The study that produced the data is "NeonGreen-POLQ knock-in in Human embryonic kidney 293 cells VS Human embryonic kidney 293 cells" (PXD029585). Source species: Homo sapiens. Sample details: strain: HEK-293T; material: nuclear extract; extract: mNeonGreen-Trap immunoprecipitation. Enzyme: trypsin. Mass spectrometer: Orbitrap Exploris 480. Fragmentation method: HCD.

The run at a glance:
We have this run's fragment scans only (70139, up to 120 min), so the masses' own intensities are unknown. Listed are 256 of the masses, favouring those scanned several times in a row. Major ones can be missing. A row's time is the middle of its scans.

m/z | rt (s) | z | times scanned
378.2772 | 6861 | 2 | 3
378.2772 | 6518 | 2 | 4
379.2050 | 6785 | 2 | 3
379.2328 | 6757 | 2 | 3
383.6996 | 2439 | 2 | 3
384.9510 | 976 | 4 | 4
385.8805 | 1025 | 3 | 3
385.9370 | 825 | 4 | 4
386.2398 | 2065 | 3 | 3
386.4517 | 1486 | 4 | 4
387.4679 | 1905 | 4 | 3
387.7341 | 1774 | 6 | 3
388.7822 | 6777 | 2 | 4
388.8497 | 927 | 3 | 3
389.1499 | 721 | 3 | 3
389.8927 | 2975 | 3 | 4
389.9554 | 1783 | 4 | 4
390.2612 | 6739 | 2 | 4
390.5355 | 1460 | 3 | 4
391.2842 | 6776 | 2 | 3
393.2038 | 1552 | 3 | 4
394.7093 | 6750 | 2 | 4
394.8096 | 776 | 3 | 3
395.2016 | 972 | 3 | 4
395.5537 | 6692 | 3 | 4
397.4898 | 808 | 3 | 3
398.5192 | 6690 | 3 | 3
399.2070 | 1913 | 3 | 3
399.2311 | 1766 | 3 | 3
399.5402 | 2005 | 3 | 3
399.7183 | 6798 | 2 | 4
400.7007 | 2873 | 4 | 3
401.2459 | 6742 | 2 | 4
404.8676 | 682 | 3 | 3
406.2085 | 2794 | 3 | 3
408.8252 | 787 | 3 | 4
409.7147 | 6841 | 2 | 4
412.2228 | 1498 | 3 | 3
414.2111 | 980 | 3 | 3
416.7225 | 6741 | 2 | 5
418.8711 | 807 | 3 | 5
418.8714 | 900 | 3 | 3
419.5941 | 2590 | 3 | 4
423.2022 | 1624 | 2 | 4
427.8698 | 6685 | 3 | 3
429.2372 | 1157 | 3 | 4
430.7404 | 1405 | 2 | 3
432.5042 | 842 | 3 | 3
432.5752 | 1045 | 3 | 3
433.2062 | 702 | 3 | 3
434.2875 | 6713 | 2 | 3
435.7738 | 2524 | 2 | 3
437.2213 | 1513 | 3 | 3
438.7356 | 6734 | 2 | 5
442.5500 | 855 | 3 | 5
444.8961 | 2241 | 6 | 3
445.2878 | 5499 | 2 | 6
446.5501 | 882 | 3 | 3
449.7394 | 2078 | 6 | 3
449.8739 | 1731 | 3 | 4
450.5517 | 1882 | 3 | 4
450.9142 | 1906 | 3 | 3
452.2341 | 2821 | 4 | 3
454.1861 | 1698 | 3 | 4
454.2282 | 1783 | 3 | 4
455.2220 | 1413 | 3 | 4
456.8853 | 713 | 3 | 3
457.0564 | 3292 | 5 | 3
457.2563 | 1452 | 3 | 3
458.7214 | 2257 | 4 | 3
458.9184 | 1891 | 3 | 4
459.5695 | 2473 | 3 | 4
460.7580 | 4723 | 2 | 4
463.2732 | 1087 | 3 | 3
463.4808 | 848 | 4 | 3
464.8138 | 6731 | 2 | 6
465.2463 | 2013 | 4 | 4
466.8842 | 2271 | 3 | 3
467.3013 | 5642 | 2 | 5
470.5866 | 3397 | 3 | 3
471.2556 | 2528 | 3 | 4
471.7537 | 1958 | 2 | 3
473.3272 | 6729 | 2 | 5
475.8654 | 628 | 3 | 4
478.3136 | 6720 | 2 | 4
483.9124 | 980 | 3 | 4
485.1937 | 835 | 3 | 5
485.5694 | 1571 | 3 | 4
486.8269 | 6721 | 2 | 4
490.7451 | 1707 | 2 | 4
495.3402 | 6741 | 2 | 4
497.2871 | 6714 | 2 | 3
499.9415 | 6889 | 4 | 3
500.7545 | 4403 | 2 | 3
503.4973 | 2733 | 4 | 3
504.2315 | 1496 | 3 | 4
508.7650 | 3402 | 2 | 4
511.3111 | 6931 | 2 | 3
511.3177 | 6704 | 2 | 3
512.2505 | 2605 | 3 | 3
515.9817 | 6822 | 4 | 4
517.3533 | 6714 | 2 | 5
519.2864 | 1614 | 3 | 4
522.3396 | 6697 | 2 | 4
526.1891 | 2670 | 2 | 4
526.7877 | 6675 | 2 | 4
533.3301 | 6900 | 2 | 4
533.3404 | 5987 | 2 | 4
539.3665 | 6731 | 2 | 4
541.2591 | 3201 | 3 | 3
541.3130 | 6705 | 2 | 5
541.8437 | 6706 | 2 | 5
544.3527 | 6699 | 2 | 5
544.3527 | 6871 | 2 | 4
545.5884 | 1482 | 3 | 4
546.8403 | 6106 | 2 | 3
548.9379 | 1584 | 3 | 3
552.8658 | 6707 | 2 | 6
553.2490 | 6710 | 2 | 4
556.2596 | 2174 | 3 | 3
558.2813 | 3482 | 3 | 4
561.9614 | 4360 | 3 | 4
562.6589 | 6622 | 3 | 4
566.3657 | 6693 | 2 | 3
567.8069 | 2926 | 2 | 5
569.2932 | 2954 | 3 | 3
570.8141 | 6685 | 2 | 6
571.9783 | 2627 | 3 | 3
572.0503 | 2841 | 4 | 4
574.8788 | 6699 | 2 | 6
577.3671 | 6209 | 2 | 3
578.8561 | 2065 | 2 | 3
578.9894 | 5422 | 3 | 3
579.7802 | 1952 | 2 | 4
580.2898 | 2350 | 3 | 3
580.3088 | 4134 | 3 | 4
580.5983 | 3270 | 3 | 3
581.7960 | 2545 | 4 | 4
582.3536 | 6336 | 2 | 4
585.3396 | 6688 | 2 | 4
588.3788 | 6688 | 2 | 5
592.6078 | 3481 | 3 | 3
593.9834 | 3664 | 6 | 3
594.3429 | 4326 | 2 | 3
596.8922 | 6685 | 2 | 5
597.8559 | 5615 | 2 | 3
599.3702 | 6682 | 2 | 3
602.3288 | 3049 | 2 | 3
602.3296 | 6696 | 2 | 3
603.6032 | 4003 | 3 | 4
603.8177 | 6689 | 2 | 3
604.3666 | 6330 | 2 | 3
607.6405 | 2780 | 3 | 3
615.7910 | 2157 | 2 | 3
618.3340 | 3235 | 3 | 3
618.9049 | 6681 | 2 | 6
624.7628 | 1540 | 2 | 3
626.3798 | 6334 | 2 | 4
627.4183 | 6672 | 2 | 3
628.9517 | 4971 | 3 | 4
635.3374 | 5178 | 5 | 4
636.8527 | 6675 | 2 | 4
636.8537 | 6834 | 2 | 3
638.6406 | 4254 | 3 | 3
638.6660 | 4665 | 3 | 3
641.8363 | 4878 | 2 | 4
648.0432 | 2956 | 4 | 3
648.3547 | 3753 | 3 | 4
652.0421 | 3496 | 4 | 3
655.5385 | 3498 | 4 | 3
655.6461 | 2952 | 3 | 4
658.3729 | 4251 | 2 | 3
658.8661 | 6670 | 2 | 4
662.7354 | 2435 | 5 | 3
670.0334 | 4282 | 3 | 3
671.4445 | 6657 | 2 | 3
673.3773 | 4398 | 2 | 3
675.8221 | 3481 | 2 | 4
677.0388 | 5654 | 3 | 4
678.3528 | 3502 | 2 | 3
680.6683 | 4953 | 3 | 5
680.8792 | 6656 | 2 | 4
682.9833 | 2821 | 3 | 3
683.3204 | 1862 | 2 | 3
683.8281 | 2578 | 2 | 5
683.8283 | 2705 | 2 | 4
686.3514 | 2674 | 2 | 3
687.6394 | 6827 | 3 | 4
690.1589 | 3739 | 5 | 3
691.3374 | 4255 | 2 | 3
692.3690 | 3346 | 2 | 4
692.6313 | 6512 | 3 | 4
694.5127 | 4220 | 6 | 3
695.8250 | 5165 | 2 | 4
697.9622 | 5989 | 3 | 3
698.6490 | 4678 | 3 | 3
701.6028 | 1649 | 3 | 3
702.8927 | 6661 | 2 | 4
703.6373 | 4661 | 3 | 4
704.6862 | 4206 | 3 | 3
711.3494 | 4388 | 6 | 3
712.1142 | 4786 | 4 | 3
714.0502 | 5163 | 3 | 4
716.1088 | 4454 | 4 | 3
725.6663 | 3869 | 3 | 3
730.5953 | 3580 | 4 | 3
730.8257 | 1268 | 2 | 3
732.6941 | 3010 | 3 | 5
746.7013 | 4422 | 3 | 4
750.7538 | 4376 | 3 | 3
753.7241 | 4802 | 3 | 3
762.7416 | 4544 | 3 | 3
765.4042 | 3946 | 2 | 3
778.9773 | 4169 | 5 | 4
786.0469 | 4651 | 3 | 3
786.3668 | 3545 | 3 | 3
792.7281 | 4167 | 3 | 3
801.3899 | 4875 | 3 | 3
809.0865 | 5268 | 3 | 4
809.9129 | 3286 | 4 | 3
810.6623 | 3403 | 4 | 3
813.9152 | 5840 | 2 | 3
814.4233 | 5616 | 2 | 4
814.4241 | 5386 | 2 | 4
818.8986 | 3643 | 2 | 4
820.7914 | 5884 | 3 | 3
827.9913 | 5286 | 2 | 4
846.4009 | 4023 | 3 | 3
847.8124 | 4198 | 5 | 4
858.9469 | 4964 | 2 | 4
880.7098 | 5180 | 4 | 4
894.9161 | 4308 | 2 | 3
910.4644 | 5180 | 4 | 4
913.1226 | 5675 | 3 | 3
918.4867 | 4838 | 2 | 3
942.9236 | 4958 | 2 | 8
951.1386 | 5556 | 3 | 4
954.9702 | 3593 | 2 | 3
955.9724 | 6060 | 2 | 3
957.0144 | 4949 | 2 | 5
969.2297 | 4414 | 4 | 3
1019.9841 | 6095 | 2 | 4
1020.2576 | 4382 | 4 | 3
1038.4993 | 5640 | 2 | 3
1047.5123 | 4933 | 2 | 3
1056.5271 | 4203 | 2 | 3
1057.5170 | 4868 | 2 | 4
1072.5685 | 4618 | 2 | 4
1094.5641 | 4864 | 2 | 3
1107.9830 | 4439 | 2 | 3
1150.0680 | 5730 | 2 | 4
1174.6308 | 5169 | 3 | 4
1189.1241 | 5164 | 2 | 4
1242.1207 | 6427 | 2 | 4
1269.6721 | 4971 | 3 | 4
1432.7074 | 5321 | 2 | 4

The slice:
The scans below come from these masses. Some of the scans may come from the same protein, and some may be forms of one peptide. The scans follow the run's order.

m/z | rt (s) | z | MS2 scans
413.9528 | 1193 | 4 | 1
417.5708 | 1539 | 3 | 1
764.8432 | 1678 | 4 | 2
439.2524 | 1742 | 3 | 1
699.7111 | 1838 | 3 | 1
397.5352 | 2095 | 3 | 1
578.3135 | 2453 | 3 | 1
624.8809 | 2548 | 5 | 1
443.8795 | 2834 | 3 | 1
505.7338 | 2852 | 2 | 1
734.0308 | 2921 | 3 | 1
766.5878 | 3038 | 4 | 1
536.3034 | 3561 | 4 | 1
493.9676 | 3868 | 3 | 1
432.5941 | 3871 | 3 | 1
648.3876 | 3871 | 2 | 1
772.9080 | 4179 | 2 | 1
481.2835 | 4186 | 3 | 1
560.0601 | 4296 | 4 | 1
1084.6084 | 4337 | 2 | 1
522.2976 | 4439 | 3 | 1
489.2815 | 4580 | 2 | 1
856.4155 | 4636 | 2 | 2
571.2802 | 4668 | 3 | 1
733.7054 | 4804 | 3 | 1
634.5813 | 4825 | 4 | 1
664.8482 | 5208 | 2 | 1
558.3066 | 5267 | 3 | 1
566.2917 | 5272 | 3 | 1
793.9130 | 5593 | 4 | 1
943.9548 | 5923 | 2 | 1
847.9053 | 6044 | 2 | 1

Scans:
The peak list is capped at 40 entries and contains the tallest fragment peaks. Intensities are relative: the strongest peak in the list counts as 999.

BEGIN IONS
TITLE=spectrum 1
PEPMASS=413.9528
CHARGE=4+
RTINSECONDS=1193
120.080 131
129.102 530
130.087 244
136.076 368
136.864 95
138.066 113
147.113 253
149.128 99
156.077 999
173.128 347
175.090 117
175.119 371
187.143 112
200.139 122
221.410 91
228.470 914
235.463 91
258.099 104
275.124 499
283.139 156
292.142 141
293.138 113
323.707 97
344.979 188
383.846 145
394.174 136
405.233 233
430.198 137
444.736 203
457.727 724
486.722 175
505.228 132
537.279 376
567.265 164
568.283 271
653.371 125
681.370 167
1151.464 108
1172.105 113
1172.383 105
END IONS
Putative peptide: unidentified

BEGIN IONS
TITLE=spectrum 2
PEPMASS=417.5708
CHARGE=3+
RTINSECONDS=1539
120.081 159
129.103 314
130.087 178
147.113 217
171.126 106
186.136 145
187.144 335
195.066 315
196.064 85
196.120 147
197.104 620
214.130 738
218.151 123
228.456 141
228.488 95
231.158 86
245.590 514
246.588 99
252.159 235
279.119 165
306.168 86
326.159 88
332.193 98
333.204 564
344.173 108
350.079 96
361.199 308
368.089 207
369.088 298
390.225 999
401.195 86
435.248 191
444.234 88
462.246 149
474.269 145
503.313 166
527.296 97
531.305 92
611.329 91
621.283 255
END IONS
Putative peptide: RLEQLHGELR (prob. 50%)
Protein: Serine/threonine-protein kinase N3 (PKN3, Q6P5Z2), if the peptide is right
Ion assignments: 474.269 is y4, 611.329 is y5, 306.168 is y5++, 527.296 is b4

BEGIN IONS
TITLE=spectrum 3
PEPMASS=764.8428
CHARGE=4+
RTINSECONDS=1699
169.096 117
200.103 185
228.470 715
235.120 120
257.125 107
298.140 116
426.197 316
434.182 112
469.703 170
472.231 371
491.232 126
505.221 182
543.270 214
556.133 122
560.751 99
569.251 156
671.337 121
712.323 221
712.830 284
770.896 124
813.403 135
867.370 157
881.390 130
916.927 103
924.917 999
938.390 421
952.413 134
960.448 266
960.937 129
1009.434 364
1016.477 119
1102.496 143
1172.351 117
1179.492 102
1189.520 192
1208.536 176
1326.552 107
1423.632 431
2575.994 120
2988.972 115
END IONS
Putative peptide: AGQPHSSSDAAQAPAEQPHSSSDAAQAPCPR (prob. 90%)
Protein: DNA-3-methyladenine glycosylase (MPG, P29372)
Ion assignments: 472.231 is y4, 543.270 is y5, 671.337 is y6, 813.403 is y8, 1102.496 is y11, 1189.520 is y12, 1423.632 is y14, 712.323 is y14++, 924.917 is y18++, 960.448 is y19++, 257.125 is b3, 491.232 is b5, 867.370 is b9, 434.182 is b9++, 938.390 is b10, 469.703 is b10++, 1009.434 is b11, 505.221 is b11++, 569.251 is b12++, 1208.536 is b13, 169.096 is int. AP, 200.103 is int. AQ, 235.120 is int. PH, 298.140 is int. PAE, 426.197 is int. PAEQ, 712.830 is y14++ M+1

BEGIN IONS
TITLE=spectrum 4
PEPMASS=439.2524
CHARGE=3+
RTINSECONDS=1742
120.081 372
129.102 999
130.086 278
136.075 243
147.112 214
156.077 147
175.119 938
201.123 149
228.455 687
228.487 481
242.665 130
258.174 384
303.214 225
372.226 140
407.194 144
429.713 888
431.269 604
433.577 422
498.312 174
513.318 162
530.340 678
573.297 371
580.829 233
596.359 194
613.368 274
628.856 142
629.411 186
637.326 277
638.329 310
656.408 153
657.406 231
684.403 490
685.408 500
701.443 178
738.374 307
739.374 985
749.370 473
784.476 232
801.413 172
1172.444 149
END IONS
Putative peptide: unknown

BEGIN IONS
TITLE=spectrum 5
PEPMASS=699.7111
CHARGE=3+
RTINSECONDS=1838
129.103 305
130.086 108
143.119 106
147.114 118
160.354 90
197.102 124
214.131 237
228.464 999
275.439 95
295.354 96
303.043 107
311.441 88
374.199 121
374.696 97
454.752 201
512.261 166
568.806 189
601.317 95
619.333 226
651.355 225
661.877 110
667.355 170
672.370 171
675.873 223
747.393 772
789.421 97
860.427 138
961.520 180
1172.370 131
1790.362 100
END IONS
Putative peptide: GRPPKDEKDLTIPESSTVK (prob. 90%)
Protein: Cytokine-like nuclear factor N-PAC (GLYR1, Q49A26)
Ion assignments: 147.114 is y1, 747.393 is y7, 374.199 is y7++, 961.520 is y9, 214.131 is b2, 651.355 is b6, 454.752 is b8++, 512.261 is b9++, 568.806 is b10++, 619.333 is b11++, 675.873 is b12++, 129.103 is y1-H2O, 130.086 is y1-NH3, 197.102 is b2-NH3, 667.355 is b12-NH3++

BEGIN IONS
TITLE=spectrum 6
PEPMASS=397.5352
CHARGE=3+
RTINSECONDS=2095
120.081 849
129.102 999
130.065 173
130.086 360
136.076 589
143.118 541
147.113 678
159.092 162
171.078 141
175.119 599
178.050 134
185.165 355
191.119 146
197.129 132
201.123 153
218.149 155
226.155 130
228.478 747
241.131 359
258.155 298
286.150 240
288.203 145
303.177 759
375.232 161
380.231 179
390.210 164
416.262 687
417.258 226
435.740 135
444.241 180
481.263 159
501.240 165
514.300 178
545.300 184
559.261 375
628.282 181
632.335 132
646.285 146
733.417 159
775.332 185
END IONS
Putative peptide: TRWDSELQR (prob. 99%)
Protein: GPI-anchor transamidase component PIGT (PIGT, Q969N2)
Ion assignments: 175.119 is y1, 303.177 is y2, 416.262 is y3, 545.300 is y4, 632.335 is y5, 258.155 is b2, 444.241 is b3, 559.261 is b4, 646.285 is b5, 775.332 is b6, 286.150 is y2-NH3, 241.131 is b2-NH3, 628.282 is b5-H2O, 159.092 is Imm-W

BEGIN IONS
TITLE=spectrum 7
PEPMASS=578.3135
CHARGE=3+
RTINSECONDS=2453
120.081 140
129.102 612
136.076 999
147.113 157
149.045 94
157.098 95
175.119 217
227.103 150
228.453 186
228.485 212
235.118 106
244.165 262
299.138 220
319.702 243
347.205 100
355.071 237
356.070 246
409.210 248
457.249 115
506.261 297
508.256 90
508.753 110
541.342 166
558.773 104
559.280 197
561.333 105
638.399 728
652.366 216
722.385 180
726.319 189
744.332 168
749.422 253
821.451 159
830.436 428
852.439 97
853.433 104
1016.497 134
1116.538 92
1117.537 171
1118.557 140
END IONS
Putative peptide: KHIDEVVYPPPVDPK (prob. 90%)
Protein: Fatty acyl-CoA reductase 1 (FAR1, Q8WVX9)
Ion assignments: 147.113 is y1, 244.165 is y2, 652.366 is y6, 749.422 is y7, 722.385 is b6, 821.451 is b7, 129.102 is y1-H2O, 409.210 is int. PPVD, 506.261 is int. PPPVD, 136.076 is Imm-Y

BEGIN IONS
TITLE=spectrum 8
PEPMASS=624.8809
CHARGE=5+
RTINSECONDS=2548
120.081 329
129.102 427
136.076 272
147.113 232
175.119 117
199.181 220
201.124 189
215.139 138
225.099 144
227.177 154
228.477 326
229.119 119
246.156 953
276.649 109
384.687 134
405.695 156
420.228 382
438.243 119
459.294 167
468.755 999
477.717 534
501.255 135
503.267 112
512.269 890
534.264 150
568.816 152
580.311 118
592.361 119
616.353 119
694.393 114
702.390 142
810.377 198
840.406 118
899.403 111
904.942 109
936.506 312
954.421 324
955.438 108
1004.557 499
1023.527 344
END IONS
Putative peptide: KTAHNSEADLEESFNEHELEPSS[Phospho]PKSK (prob. 75%); KTAHNSEADLEESFNEHELEPS[Phospho]SPKSK (prob. 10%)
Too few site-determining ions to place the modification firmly.
Protein: PHD finger protein 6 (PHF6, Q8IWS0)
Ion assignments for the leading candidate: 147.113 is y1, 459.294 is y4, 810.377 is y7, 405.695 is y7++, 438.243 is b4, 276.649 is b5++, 384.687 is b7++, 954.421 is b9, 477.717 is b9++, 534.264 is b10++, 129.102 is y1-H2O, 120.081 is Imm-F

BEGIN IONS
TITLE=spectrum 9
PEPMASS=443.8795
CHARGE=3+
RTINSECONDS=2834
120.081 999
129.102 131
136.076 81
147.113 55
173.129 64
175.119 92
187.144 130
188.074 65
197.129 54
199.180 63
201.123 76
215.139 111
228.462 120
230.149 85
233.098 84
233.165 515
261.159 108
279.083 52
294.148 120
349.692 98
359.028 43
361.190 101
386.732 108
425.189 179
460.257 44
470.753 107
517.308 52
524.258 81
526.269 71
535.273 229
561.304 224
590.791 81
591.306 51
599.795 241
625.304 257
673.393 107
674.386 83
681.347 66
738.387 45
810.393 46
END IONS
Putative peptide: MEEIEGFRYR (prob. 99%)
Protein: Probable ATP-dependent RNA helicase DDX56 (DDX56, Q9NY93)
Ion assignments: 175.119 is y1, 349.692 is y5++, 470.753 is y7++, 535.273 is y8++, 599.795 is y9++, 681.347 is y5-NH3, 810.393 is y6-NH3, 526.269 is y8-H2O++, 590.791 is y9-H2O++, 233.098 is a2, 524.258 is int. GFRY, 120.081 is Imm-F, 136.076 is Imm-Y

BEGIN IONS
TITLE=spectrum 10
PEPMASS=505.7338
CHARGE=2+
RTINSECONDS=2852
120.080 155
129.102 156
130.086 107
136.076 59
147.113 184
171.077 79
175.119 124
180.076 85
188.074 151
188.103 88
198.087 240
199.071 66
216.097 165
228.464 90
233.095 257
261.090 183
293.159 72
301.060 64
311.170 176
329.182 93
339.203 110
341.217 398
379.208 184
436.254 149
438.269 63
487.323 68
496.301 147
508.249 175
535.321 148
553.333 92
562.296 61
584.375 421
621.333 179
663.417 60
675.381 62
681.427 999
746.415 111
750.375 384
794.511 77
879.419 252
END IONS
Putative peptide: MEEIEGFR (prob. 99%)
Protein: Probable ATP-dependent RNA helicase DDX56 (DDX56, Q9NY93)
Ion assignments: 175.119 is y1, 379.208 is y3, 508.249 is y4, 621.333 is y5, 311.170 is y5++, 750.375 is y6, 879.419 is y7, 261.090 is b2, 233.095 is a2, 120.080 is Imm-F
Likely also present: QSLPPGLAVK, charge 2, m/z 505.31; its peaks: 147.113 is y1, 216.097 is b2, 329.182 is b3, 487.323 is y5, 584.375 is y6, 681.427 is y7, 794.511 is y8

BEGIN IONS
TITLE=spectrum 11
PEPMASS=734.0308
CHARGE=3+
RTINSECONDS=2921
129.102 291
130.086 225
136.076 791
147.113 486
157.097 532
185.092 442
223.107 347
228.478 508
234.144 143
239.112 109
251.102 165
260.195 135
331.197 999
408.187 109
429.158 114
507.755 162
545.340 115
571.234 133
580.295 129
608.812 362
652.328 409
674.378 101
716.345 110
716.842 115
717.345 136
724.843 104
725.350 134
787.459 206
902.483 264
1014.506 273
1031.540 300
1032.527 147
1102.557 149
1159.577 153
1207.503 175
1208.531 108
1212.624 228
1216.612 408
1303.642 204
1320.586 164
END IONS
Putative peptide: SPSTTYLHTPTPSEDAAIPSK (prob. 90%)
Protein: Chromatin assembly factor 1 subunit A (CHAF1A, Q13111)
Ion assignments: 147.113 is y1, 234.144 is y2, 331.197 is y3, 1014.506 is y10, 507.755 is y10++, 1212.624 is y12, 185.092 is b2, 129.102 is y1-H2O, 130.086 is y1-NH3, 717.345 is y14-NH3++, 157.097 is a2, 239.112 is int. HT, 429.158 is int. PSED, 571.234 is int. PSEDAA, 136.076 is Imm-Y

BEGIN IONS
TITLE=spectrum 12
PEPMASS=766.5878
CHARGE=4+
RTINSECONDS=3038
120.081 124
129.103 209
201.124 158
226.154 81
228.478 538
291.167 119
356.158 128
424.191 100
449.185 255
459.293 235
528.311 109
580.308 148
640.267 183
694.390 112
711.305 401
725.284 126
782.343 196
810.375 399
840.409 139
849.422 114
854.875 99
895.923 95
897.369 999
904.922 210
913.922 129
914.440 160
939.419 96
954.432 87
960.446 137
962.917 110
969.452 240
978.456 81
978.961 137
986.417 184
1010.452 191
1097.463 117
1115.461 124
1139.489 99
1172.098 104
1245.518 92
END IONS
Putative peptide: TAHNSEAADLEESFNEHELEPSS[Phospho]PKSK (prob. 95%)
Protein: a variant or close relative of PHD finger protein 6 (PHF6, Q8IWS0)
Ion assignments: 459.293 is y4, 810.375 is y7, 939.419 is y8, 854.875 is y14++, 962.917 is y16++, 424.191 is b4, 640.267 is b6, 711.305 is b7, 356.158 is b7++, 782.343 is b8, 897.369 is b9, 449.185 is b9++, 1010.452 is b10, 1139.489 is b11, 129.103 is y1-H2O, 528.311 is y5-H3PO4, 913.922 is y16-H3PO4++, 978.456 is y17-H3PO4++, 226.154 is int. PK, 120.081 is Imm-F, 978.961 is y17-H3PO4++ M+1

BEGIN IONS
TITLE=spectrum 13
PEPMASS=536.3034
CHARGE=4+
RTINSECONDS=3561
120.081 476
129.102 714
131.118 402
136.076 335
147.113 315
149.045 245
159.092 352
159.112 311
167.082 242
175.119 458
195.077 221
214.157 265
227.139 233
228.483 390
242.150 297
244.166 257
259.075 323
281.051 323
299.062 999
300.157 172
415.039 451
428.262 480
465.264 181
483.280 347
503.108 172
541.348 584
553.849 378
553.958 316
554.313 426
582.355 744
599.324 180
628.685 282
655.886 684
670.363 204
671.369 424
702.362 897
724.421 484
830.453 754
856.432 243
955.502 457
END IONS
Putative peptide: IQQLPDHFGPGPVNVVLRR (prob. 90%)
Protein: Sex comb on midleg-like protein 2 (SCML2, Q9UQR0)
Ion assignments: 175.119 is y1, 553.849 is y10++, 582.355 is y11++, 655.886 is y12++, 724.421 is y13++, 483.280 is y13+++, 830.453 is y15++, 242.150 is b2, 214.157 is a2, 120.081 is Imm-F

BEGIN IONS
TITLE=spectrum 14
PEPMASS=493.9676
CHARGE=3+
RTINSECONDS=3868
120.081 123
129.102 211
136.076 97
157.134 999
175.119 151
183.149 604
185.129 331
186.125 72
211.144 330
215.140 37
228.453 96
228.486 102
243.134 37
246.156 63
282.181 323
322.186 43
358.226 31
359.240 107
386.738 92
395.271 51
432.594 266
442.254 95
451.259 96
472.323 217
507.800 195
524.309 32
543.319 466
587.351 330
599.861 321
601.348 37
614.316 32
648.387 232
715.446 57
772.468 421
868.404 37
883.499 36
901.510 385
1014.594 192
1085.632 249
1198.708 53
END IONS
Putative peptide: AIPLALEGKDLLAR (prob. 99%)
Protein: Probable ATP-dependent RNA helicase DDX56 (DDX56, Q9NY93)
Ion assignments: 175.119 is y1, 246.156 is y2, 359.240 is y3, 472.323 is y4, 587.351 is y5, 715.446 is y6, 358.226 is y6++, 772.468 is y7, 386.738 is y7++, 901.510 is y8, 451.259 is y8++, 1014.594 is y9, 507.800 is y9++, 1085.632 is y10, 543.319 is y10++, 1198.708 is y11, 599.861 is y11++, 648.387 is y12++, 432.594 is y12+++, 185.129 is b2, 282.181 is b3, 883.499 is y8-H2O, 442.254 is y8-H2O++, 157.134 is a2, 183.149 is int. IP-CO, 186.125 is int. GK, 211.144 is int. IP, 215.140 is int. LE-CO, 243.134 is int. LE, 524.309 is int. PLALE

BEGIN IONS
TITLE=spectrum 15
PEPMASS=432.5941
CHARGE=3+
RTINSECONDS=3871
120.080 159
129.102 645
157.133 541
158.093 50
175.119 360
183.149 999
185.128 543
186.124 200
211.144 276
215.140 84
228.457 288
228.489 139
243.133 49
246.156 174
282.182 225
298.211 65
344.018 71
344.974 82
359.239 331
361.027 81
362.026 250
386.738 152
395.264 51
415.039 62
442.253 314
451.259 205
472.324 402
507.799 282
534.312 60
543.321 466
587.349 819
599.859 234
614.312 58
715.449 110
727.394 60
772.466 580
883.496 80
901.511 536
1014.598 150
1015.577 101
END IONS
Relative to scan 14, the neutral mass is about 184.12 Da lighter. Shared peaks include scan 14's y7, y7++, y8, y8++, y9, y9++, y10++ and y11++.
Putative peptide: PLALEGKDLLAR (prob. 99%)
Protein: Probable ATP-dependent RNA helicase DDX56 (DDX56, Q9NY93)
Ion assignments: 175.119 is y1, 246.156 is y2, 359.239 is y3, 472.324 is y4, 587.349 is y5, 715.449 is y6, 772.466 is y7, 386.738 is y7++, 901.511 is y8, 451.259 is y8++, 1014.598 is y9, 507.799 is y9++, 543.321 is y10++, 599.859 is y11++, 211.144 is b2, 282.182 is b3, 395.264 is b4, 158.093 is y1-NH3, 883.496 is y8-H2O, 442.253 is y8-H2O++, 534.312 is y10-H2O++, 183.149 is a2, 157.133 is int. LA-CO, 185.128 is int. LA, 186.124 is int. GK, 215.140 is int. LE-CO, 243.133 is int. LE, 298.211 is int. LAL

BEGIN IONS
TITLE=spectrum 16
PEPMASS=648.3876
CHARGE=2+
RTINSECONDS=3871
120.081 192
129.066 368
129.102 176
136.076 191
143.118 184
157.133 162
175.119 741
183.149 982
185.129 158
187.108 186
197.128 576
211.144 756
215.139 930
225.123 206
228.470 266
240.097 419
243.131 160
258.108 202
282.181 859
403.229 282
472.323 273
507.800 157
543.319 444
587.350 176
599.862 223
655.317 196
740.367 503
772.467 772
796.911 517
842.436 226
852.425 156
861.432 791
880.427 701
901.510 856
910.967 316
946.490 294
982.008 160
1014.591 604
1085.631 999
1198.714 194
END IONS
Same neutral mass as scan 15, in a different charge state and at about the same time. Shared peaks include that scan's y4, y5, y7, y8, y9, y9++, y10++ and y11++.
Putative peptide: PLALEGKDLLAR (prob. 99%)
Protein: Probable ATP-dependent RNA helicase DDX56 (DDX56, Q9NY93)
Ion assignments: 175.119 is y1, 472.323 is y4, 587.350 is y5, 772.467 is y7, 901.510 is y8, 1014.591 is y9, 507.800 is y9++, 1085.631 is y10, 543.319 is y10++, 1198.714 is y11, 599.862 is y11++, 211.144 is b2, 282.181 is b3, 183.149 is a2, 157.133 is int. LA-CO, 185.129 is int. LA

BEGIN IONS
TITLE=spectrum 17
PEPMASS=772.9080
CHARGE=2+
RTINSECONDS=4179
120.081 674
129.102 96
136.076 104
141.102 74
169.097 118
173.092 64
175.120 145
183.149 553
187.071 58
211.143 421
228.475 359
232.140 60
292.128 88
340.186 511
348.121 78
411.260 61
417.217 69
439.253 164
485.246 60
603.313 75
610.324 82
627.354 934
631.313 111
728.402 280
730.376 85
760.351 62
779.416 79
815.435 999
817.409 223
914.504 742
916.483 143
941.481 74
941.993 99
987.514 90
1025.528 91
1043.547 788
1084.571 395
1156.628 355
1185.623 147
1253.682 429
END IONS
Putative peptide: SGFPLEVSTPLGQGR (prob. 99%)
Protein: Paired box protein Pax-3 (PAX3, P23760)
Ion assignments: 175.120 is y1, 232.140 is y2, 417.217 is y4, 627.354 is y6, 728.402 is y7, 815.435 is y8, 914.504 is y9, 1043.547 is y10, 1156.628 is y11, 1253.682 is y12, 292.128 is b3, 631.313 is b6, 730.376 is b7, 817.409 is b8, 1185.623 is b12, 610.324 is y6-NH3, 1025.528 is y10-H2O, 603.313 is a6, 183.149 is int. PL-CO, 211.143 is int. PL, 340.186 is int. PLE, 439.253 is int. PLEV, 120.081 is Imm-F
Likely also present: AEM[Oxidation]IDALANSVTPAVSVNNEVR, charge 3, m/z 772.72; its peaks: 348.121 is b3, 760.351 is b7, 916.483 is y8, 987.514 is y9, 1084.571 is y10

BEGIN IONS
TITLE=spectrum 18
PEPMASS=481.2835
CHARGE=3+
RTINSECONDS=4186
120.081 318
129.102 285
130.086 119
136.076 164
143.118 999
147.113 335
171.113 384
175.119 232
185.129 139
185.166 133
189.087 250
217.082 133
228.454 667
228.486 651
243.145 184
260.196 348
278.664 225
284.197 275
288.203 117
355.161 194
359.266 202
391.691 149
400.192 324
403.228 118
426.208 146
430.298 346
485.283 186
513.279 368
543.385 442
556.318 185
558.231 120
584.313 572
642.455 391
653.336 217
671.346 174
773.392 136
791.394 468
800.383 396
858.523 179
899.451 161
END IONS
Putative peptide: GRGELASEVLAVLK (prob. 99%)
Protein: Serine/threonine-protein kinase N3 (PKN3, Q6P5Z2)
Ion assignments: 147.113 is y1, 260.196 is y2, 359.266 is y3, 430.298 is y4, 543.385 is y5, 642.455 is y6, 858.523 is y8, 400.192 is b4, 513.279 is b5, 584.313 is b6, 671.346 is b7, 800.383 is b8, 899.451 is b9, 129.102 is y1-H2O, 130.086 is y1-NH3, 653.336 is b7-H2O, 391.691 is b8-H2O++, 485.283 is a5, 556.318 is a6, 143.118 is int. AV-CO, 171.113 is int. AV, 185.129 is int. LA, 189.087 is int. SE-CO, 217.082 is int. SE, 284.197 is int. VLA

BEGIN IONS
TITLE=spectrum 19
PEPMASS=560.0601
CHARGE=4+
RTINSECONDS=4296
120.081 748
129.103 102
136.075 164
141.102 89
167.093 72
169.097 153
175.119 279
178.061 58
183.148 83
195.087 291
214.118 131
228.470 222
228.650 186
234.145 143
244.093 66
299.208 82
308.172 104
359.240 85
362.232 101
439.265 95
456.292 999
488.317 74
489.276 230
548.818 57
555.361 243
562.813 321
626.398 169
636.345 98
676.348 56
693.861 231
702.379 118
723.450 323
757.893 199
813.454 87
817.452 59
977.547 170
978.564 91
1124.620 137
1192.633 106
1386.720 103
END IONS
Putative peptide: GHLTRLGLEFFDQPAVPLAR (prob. 99%)
Protein: DNA-3-methyladenine glycosylase (MPG, P29372)
Ion assignments: 175.119 is y1, 359.240 is y3, 456.292 is y4, 228.650 is y4++, 555.361 is y5, 626.398 is y6, 723.450 is y7, 362.232 is y7++, 195.087 is b2, 308.172 is b3, 977.547 is b9, 489.276 is b9++, 1124.620 is b10, 562.813 is b10++, 636.345 is b11++, 1386.720 is b12, 693.861 is b12++, 757.893 is b13++, 439.265 is y4-NH3, 167.093 is a2, 141.102 is int. PA-CO, 169.097 is int. PA, 244.093 is int. DQ, 120.081 is Imm-F

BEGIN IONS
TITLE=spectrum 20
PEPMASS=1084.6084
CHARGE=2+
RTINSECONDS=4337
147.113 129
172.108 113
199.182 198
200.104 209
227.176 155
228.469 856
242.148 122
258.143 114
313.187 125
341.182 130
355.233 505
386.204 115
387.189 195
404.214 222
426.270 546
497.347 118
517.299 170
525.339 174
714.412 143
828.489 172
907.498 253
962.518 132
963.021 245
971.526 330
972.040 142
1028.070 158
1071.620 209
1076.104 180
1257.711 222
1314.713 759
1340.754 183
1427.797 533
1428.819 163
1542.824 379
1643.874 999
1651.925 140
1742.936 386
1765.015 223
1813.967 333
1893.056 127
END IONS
Putative peptide: LLQAVTDLGWSRPTLIQEK (prob. 99%)
Protein: Probable ATP-dependent RNA helicase DDX56 (DDX56, Q9NY93)
Ion assignments: 147.113 is y1, 404.214 is y3, 517.299 is y4, 828.489 is y7, 1071.620 is y9, 1257.711 is y10, 1314.713 is y11, 1427.797 is y12, 714.412 is y12++, 1542.824 is y13, 1643.874 is y14, 1742.936 is y15, 1813.967 is y16, 907.498 is y16++, 971.526 is y17++, 1028.070 is y18++, 227.176 is b2, 355.233 is b3, 426.270 is b4, 525.339 is b5, 1340.754 is b12, 1651.925 is b15, 1765.015 is b16, 1893.056 is b17, 258.143 is y2-H2O, 386.204 is y3-H2O, 387.189 is y3-NH3, 962.518 is y17-H2O++, 963.021 is y17-NH3++, 199.182 is a2, 497.347 is a5, 1076.104 is parent-NH3++, 172.108 is int. QA-CO, 200.104 is int. QA, 242.148 is int. LQ, 313.187 is int. LQA

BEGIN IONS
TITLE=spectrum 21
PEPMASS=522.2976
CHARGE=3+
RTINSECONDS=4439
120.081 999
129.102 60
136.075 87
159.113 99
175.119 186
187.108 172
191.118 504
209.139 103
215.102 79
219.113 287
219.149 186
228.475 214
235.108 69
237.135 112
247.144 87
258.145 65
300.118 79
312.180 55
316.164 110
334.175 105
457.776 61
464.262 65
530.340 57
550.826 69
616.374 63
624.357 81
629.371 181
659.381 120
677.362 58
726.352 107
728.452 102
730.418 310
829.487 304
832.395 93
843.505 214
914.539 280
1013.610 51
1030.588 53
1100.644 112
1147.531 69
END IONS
Putative peptide: AFVFSVALAEINRK (prob. 99%)
Protein: UPF0547 protein C16orf87 (C16orf87, Q6PH81)
Ion assignments: 530.340 is y4, 659.381 is y5, 730.418 is y6, 843.505 is y7, 914.539 is y8, 457.776 is y8++, 1013.610 is y9, 1100.644 is y10, 550.826 is y10++, 624.357 is y11++, 219.113 is b2, 129.102 is y1-H2O, 191.118 is a2, 159.113 is int. SV-CO, 187.108 is int. SV, 219.149 is int. FV-CO, 235.108 is int. FS, 247.144 is int. FV, 258.145 is int. SVA, 316.164 is int. VFS-H2O, 334.175 is int. VFS, 120.081 is Imm-F
Likely also present: HVINFDLPSDIEEYVHR, charge 4, m/z 521.51; its peaks: 175.119 is y1, 237.135 is b2, 312.180 is y2, 464.262 is b4, 726.352 is b6, 832.395 is y6, 1147.531 is y9

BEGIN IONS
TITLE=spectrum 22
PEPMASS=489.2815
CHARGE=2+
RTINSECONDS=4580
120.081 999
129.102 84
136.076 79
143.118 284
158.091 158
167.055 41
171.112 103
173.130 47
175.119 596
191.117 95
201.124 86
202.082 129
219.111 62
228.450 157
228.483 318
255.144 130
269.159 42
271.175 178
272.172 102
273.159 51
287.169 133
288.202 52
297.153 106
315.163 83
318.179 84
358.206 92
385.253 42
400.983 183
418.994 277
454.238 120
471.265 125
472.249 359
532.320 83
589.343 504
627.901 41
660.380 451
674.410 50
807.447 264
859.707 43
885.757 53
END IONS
Putative peptide: GLFAGFLPR (prob. 99%)
Protein: Mitochondrial glutathione transporter SLC25A39 (SLC25A39, Q9BZJ4)
Ion assignments: 175.119 is y1, 272.172 is y2, 385.253 is y3, 532.320 is y4, 589.343 is y5, 660.380 is y6, 807.447 is y7, 171.112 is b2, 318.179 is b3, 158.091 is y1-NH3, 255.144 is y2-NH3, 143.118 is a2, 191.117 is int. FA-CO, 219.111 is int. FA, 120.081 is Imm-F

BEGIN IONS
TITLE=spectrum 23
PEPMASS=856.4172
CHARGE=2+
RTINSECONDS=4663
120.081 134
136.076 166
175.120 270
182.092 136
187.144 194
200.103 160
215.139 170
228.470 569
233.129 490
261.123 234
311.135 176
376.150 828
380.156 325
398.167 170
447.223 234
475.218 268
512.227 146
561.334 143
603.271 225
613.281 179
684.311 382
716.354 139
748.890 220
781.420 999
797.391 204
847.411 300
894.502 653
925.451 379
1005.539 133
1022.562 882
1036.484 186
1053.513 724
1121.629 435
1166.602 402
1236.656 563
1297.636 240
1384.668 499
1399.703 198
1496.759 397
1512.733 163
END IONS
Putative peptide: QAQSMIQQLATYCAR (prob. 99%)
Protein: Probable ATP-dependent RNA helicase DDX56 (DDX56, Q9NY93)
Ion assignments: 175.120 is y1, 512.227 is y4, 613.281 is y5, 684.311 is y6, 797.391 is y7, 925.451 is y8, 1053.513 is y9, 1166.602 is y10, 1297.636 is y11, 1384.668 is y12, 1512.733 is y13, 200.103 is b2, 1036.484 is y9-NH3, 182.092 is b2-H2O, 311.135 is b3-NH3, 398.167 is b4-NH3, 847.411 is parent-H2O++, 136.076 is Imm-Y
Likely also present: ITPYDVQLGYSVLSR, charge 2, m/z 855.96; its peaks: 215.139 is b2, 561.334 is y5, 781.420 is y7, 894.502 is y8, 1022.562 is y9, 1121.629 is y10, 1236.656 is y11

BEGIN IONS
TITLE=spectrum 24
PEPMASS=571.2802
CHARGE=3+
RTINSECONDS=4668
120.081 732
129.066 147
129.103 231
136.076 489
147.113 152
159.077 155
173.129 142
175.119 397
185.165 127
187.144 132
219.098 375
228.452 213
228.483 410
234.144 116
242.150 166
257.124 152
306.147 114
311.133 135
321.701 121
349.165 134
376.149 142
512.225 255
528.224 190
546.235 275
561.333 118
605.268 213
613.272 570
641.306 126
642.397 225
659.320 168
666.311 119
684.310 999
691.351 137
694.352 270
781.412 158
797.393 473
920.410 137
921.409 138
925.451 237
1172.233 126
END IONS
Same neutral mass as scan 23, at another charge and at about the same time. Shared peaks include scan 23's y1, y4, y5, y6, y7 and y8.
Putative peptide: QAQSMIQQLATYCAR (prob. 99%)
Protein: Probable ATP-dependent RNA helicase DDX56 (DDX56, Q9NY93)
Ion assignments: 175.119 is y1, 349.165 is y3, 512.225 is y4, 613.272 is y5, 684.310 is y6, 797.393 is y7, 925.451 is y8, 546.235 is b5, 659.320 is b6, 666.311 is y6-H2O, 311.133 is b3-NH3, 528.224 is b5-H2O, 641.306 is b6-H2O, 242.150 is int. IQ, 257.124 is int. QQ, 136.076 is Imm-Y

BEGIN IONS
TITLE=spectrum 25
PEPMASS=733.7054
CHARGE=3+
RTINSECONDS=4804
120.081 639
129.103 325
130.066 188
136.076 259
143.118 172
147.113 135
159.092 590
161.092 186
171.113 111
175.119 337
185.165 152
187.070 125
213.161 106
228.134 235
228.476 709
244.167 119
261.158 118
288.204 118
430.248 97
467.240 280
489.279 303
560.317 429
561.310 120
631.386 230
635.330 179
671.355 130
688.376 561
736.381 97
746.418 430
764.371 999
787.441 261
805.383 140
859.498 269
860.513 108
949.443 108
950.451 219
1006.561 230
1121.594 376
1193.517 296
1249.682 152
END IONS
Putative peptide: RFYPAEWQDFLDSLQKR (prob. 99%)
Protein: Nucleolar protein 16 (NOP16, Q9Y3C1)
Ion assignments: 175.119 is y1, 631.386 is y5, 746.418 is y6, 859.498 is y7, 430.248 is y7++, 1006.561 is y8, 1121.594 is y9, 467.240 is b3, 635.330 is b5, 764.371 is b6, 950.451 is b7, 736.381 is a6, 261.158 is int. FL, 120.081 is Imm-F, 136.076 is Imm-Y, 159.092 is Imm-W

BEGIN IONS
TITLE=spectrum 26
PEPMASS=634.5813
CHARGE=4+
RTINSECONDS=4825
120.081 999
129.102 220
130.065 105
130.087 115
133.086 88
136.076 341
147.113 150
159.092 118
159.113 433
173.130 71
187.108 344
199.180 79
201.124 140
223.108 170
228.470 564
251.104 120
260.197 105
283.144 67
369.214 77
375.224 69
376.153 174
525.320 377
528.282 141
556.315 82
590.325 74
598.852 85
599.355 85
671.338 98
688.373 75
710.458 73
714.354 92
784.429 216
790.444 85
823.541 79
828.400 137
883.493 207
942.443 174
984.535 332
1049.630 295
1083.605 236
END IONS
Putative peptide: IREEWNNFSYFPEITHIVIK (prob. 99%)
Protein: Tyrosine-protein kinase JAK1 (JAK1, P23458)
Ion assignments: 147.113 is y1, 260.197 is y2, 710.458 is y6, 823.541 is y7, 1049.630 is y9, 525.320 is y9++, 598.852 is y10++, 528.282 is b4, 714.354 is b5, 828.400 is b6, 942.443 is b7, 129.102 is y1-H2O, 130.087 is y1-NH3, 223.108 is int. SY-CO, 251.104 is int. SY, 120.081 is Imm-F, 136.076 is Imm-Y, 159.092 is Imm-W, 599.355 is y10++ M+1
Likely also present: SVVTVIDVFYK, charge 2, m/z 635.36; its peaks: 187.108 is b2, 556.315 is y4, 671.338 is y5, 784.429 is y6, 883.493 is y7, 984.535 is y8, 1083.605 is y9

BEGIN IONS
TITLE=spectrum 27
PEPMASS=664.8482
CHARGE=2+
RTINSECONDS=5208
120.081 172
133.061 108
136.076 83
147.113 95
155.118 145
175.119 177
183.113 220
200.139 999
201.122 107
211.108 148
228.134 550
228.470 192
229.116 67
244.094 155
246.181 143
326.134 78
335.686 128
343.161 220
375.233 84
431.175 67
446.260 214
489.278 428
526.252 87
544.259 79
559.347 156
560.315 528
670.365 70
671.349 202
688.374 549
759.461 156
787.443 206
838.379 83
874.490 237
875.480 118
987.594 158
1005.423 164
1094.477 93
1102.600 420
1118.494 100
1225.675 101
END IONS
Putative peptide: no peptide assigned
Some peaks fit a peptide that may have been co-isolated: NLDLDSIIAEVK, charge 2, m/z 665.37; its peaks: 147.113 is y1, 228.134 is b2, 246.181 is y2, 343.161 is b3, 446.260 is y4, 559.347 is y5, 759.461 is y7, 874.490 is y8, 1102.600 is y10

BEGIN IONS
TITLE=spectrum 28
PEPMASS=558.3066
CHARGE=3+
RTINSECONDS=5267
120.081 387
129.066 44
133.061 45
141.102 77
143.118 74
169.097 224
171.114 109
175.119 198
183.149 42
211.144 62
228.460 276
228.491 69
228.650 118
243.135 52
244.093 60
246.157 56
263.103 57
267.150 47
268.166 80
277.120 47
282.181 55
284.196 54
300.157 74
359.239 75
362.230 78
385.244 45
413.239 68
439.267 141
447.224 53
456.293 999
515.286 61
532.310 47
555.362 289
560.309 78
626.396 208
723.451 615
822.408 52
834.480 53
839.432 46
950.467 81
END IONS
Relative to scan 19, this peptide measures about 564.31 Da lighter. The peaks in common include that scan's y1, y3, y4, y4++, y5, y6, y7 and y7++. Shifted by that mass: scan 19's b9 to 413.239 (b4 here), b10 to 560.309 (b5 here), b12 to 822.408 (b7 here).
Putative peptide: LGLEFFDQPAVPLAR (prob. 99%)
Protein: DNA-3-methyladenine glycosylase (MPG, P29372)
Ion assignments: 175.119 is y1, 246.157 is y2, 359.239 is y3, 456.293 is y4, 228.650 is y4++, 555.362 is y5, 626.396 is y6, 723.451 is y7, 362.230 is y7++, 171.114 is b2, 284.196 is b3, 413.239 is b4, 560.309 is b5, 822.408 is b7, 950.467 is b8, 439.267 is y4-NH3, 834.480 is y8-NH3, 143.118 is a2, 385.244 is a4, 532.310 is a5, 141.102 is int. PA-CO, 169.097 is int. PA, 183.149 is int. PL-CO, 211.144 is int. PL, 243.135 is int. LE, 244.093 is int. DQ, 263.103 is int. FD, 268.166 is int. PAV, 277.120 is int. EF, 282.181 is int. PLA, 300.157 is int. GLE, 447.224 is int. GLEF, 120.081 is Imm-F

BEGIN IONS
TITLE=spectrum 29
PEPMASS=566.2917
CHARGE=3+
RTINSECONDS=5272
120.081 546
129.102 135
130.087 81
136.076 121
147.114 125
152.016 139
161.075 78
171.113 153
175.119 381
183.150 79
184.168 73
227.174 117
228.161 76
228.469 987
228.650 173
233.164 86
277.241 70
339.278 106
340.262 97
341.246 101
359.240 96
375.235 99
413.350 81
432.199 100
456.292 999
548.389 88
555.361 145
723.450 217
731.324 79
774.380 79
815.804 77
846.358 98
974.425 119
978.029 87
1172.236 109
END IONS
Against scan 28, the neutral mass is about 23.96 Da heavier. The peaks in common include that scan's b2, y1, y3, y4, y4++, y5 and y7. Moved by the same mass: that scan's b7 to 846.358, b8 to 974.425.
Putative peptide: LGLEFFDQPAVPLAR with an aluminium ion in place of three protons (+23.958 Da); the site is not settled (prob. 90%)
Protein: DNA-3-methyladenine glycosylase (MPG, P29372)
Ion assignments: 175.119 is y1, 359.240 is y3, 456.292 is y4, 228.650 is y4++, 555.361 is y5, 723.450 is y7, 171.113 is b2, 846.358 is b7, 974.425 is b8, 120.081 is Imm-F

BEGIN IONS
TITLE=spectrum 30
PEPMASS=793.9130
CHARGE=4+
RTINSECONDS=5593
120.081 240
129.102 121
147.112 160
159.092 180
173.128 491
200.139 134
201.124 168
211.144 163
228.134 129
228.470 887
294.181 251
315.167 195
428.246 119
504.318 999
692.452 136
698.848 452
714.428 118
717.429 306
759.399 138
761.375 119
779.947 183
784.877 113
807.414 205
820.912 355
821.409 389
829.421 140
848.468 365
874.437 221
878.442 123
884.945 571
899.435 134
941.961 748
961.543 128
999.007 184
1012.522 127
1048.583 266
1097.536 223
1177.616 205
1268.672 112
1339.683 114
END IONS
Putative peptide: SINIVEHRENFGPFQNLESLMNVPLFK (prob. 99%)
Protein: Transcription elongation factor, mitochondrial (TEFM, Q96QE5)
Ion assignments: 147.112 is y1, 294.181 is y2, 504.318 is y4, 717.429 is y6, 848.468 is y7, 961.543 is y8, 1048.583 is y9, 1177.616 is y10, 201.124 is b2, 315.167 is b3, 428.246 is b4, 1339.683 is b11, 698.848 is b12++, 820.912 is b14++, 884.945 is b15++, 941.961 is b16++, 129.102 is y1-H2O, 1097.536 is b19-H2O++, 173.128 is a2, 200.139 is int. IN-CO, 211.144 is int. PL, 228.134 is int. IN, 120.081 is Imm-F, 821.409 is b14++ M+1

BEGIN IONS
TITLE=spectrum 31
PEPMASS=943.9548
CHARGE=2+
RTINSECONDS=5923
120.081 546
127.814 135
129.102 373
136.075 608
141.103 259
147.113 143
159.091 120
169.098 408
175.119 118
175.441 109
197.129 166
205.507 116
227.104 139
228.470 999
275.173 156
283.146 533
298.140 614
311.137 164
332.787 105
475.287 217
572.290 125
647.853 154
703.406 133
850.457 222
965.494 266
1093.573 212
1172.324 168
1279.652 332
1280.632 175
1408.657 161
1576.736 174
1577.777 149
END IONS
Putative peptide: FYPAEWQDFLDSLQK (prob. 99%)
Protein: Nucleolar protein 16 (NOP16, Q9Y3C1)
Ion assignments: 147.113 is y1, 275.173 is y2, 475.287 is y4, 703.406 is y6, 850.457 is y7, 965.494 is y8, 1093.573 is y9, 1279.652 is y10, 1408.657 is y11, 1576.736 is y13, 311.137 is b2, 129.102 is y1-H2O, 283.146 is a2, 141.103 is int. PA-CO, 169.098 is int. PA, 298.140 is int. PAE, 120.081 is Imm-F, 136.075 is Imm-Y, 159.091 is Imm-W

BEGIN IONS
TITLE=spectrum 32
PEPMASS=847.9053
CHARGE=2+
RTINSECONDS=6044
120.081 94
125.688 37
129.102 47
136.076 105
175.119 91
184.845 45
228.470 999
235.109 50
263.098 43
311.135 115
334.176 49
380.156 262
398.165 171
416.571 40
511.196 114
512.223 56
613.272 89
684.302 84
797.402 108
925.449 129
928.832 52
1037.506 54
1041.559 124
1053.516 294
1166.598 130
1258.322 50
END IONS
Compared with scan 24, this peptide measures about 17.02 Da lighter. The peaks in common include that scan's y1, y4, y5, y6, y7 and y8.
Putative peptide: [Gln->pyro-Glu]-QAQSMIQQLATYCAR (prob. 99%)
Protein: Probable ATP-dependent RNA helicase DDX56 (DDX56, Q9NY93)
Ion assignments: 175.119 is y1, 512.223 is y4, 613.272 is y5, 684.302 is y6, 797.402 is y7, 925.449 is y8, 1053.516 is y9, 1166.598 is y10, 311.135 is b3, 398.165 is b4, 380.156 is b4-H2O, 511.196 is b5-H2O, 136.076 is Imm-Y

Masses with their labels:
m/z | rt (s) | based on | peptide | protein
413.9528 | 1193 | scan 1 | no label | -
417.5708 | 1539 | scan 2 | RLEQLHGELR (uncertain) | PKN3, if the peptide is right
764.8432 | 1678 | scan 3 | AGQPHSSSDAAQAPAEQPHSSSDAAQAPCPR | MPG
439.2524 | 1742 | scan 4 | no label | -
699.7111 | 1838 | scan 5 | GRPPKDEKDLTIPESSTVK | GLYR1
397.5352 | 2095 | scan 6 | TRWDSELQR | PIGT
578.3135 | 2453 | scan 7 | KHIDEVVYPPPVDPK | FAR1
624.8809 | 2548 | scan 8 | KTAHNSEADLEESFNEHELEPSS[Phospho]PKSK (site uncertain) | PHF6
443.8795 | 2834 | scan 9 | MEEIEGFRYR | DDX56
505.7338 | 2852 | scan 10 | MEEIEGFR | DDX56
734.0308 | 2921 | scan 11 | SPSTTYLHTPTPSEDAAIPSK | CHAF1A
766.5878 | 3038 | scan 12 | TAHNSEAADLEESFNEHELEPSS[Phospho]PKSK | a variant or close relative of PHF6
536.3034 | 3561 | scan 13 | IQQLPDHFGPGPVNVVLRR | SCML2
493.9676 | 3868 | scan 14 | AIPLALEGKDLLAR | DDX56
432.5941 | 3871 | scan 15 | PLALEGKDLLAR | DDX56
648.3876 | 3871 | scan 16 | PLALEGKDLLAR | DDX56
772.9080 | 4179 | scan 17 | SGFPLEVSTPLGQGR | PAX3
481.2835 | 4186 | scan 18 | GRGELASEVLAVLK | PKN3
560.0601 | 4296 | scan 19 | GHLTRLGLEFFDQPAVPLAR | MPG
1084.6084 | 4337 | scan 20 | LLQAVTDLGWSRPTLIQEK | DDX56
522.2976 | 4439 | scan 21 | AFVFSVALAEINRK | C16orf87
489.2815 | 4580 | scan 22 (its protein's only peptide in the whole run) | GLFAGFLPR | SLC25A39 (rests on one peptide)
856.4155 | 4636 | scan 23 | QAQSMIQQLATYCAR | DDX56
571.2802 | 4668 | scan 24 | QAQSMIQQLATYCAR | DDX56
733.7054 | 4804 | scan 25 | RFYPAEWQDFLDSLQKR | NOP16
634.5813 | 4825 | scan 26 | IREEWNNFSYFPEITHIVIK | JAK1
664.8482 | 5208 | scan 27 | no label | -
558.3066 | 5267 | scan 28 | LGLEFFDQPAVPLAR | MPG
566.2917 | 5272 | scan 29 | LGLEFFDQPAVPLAR, carrying an aluminium ion in place of three protons (+23.958 Da) at an undetermined site | MPG
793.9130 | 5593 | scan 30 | SINIVEHRENFGPFQNLESLMNVPLFK | TEFM
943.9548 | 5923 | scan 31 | FYPAEWQDFLDSLQK | NOP16
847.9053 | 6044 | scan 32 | [Gln->pyro-Glu]-QAQSMIQQLATYCAR | DDX56

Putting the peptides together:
- Scans 3, 19, 28 and 29: 3 peptides of DNA-3-methyladenine glycosylase (MPG, P29372). These scans cover residues 28-58 and 81-100 of its 298 residues.
- Scans 8 and 12: 2 peptides of PHD finger protein 6 (PHF6, Q8IWS0) or of its close relatives.
- Scans 9, 10, 14, 15, 16, 20, 23, 24 and 32: 6 peptides of Probable ATP-dependent RNA helicase DDX56 (DDX56, Q9NY93). These scans cover residues 18-50, 97-111 and 420-429 of its 547 residues.
- Scans 25 and 31: 2 peptides of Nucleolar protein 16 (NOP16, Q9Y3C1). These scans cover residues 157-173 of its 178 residues.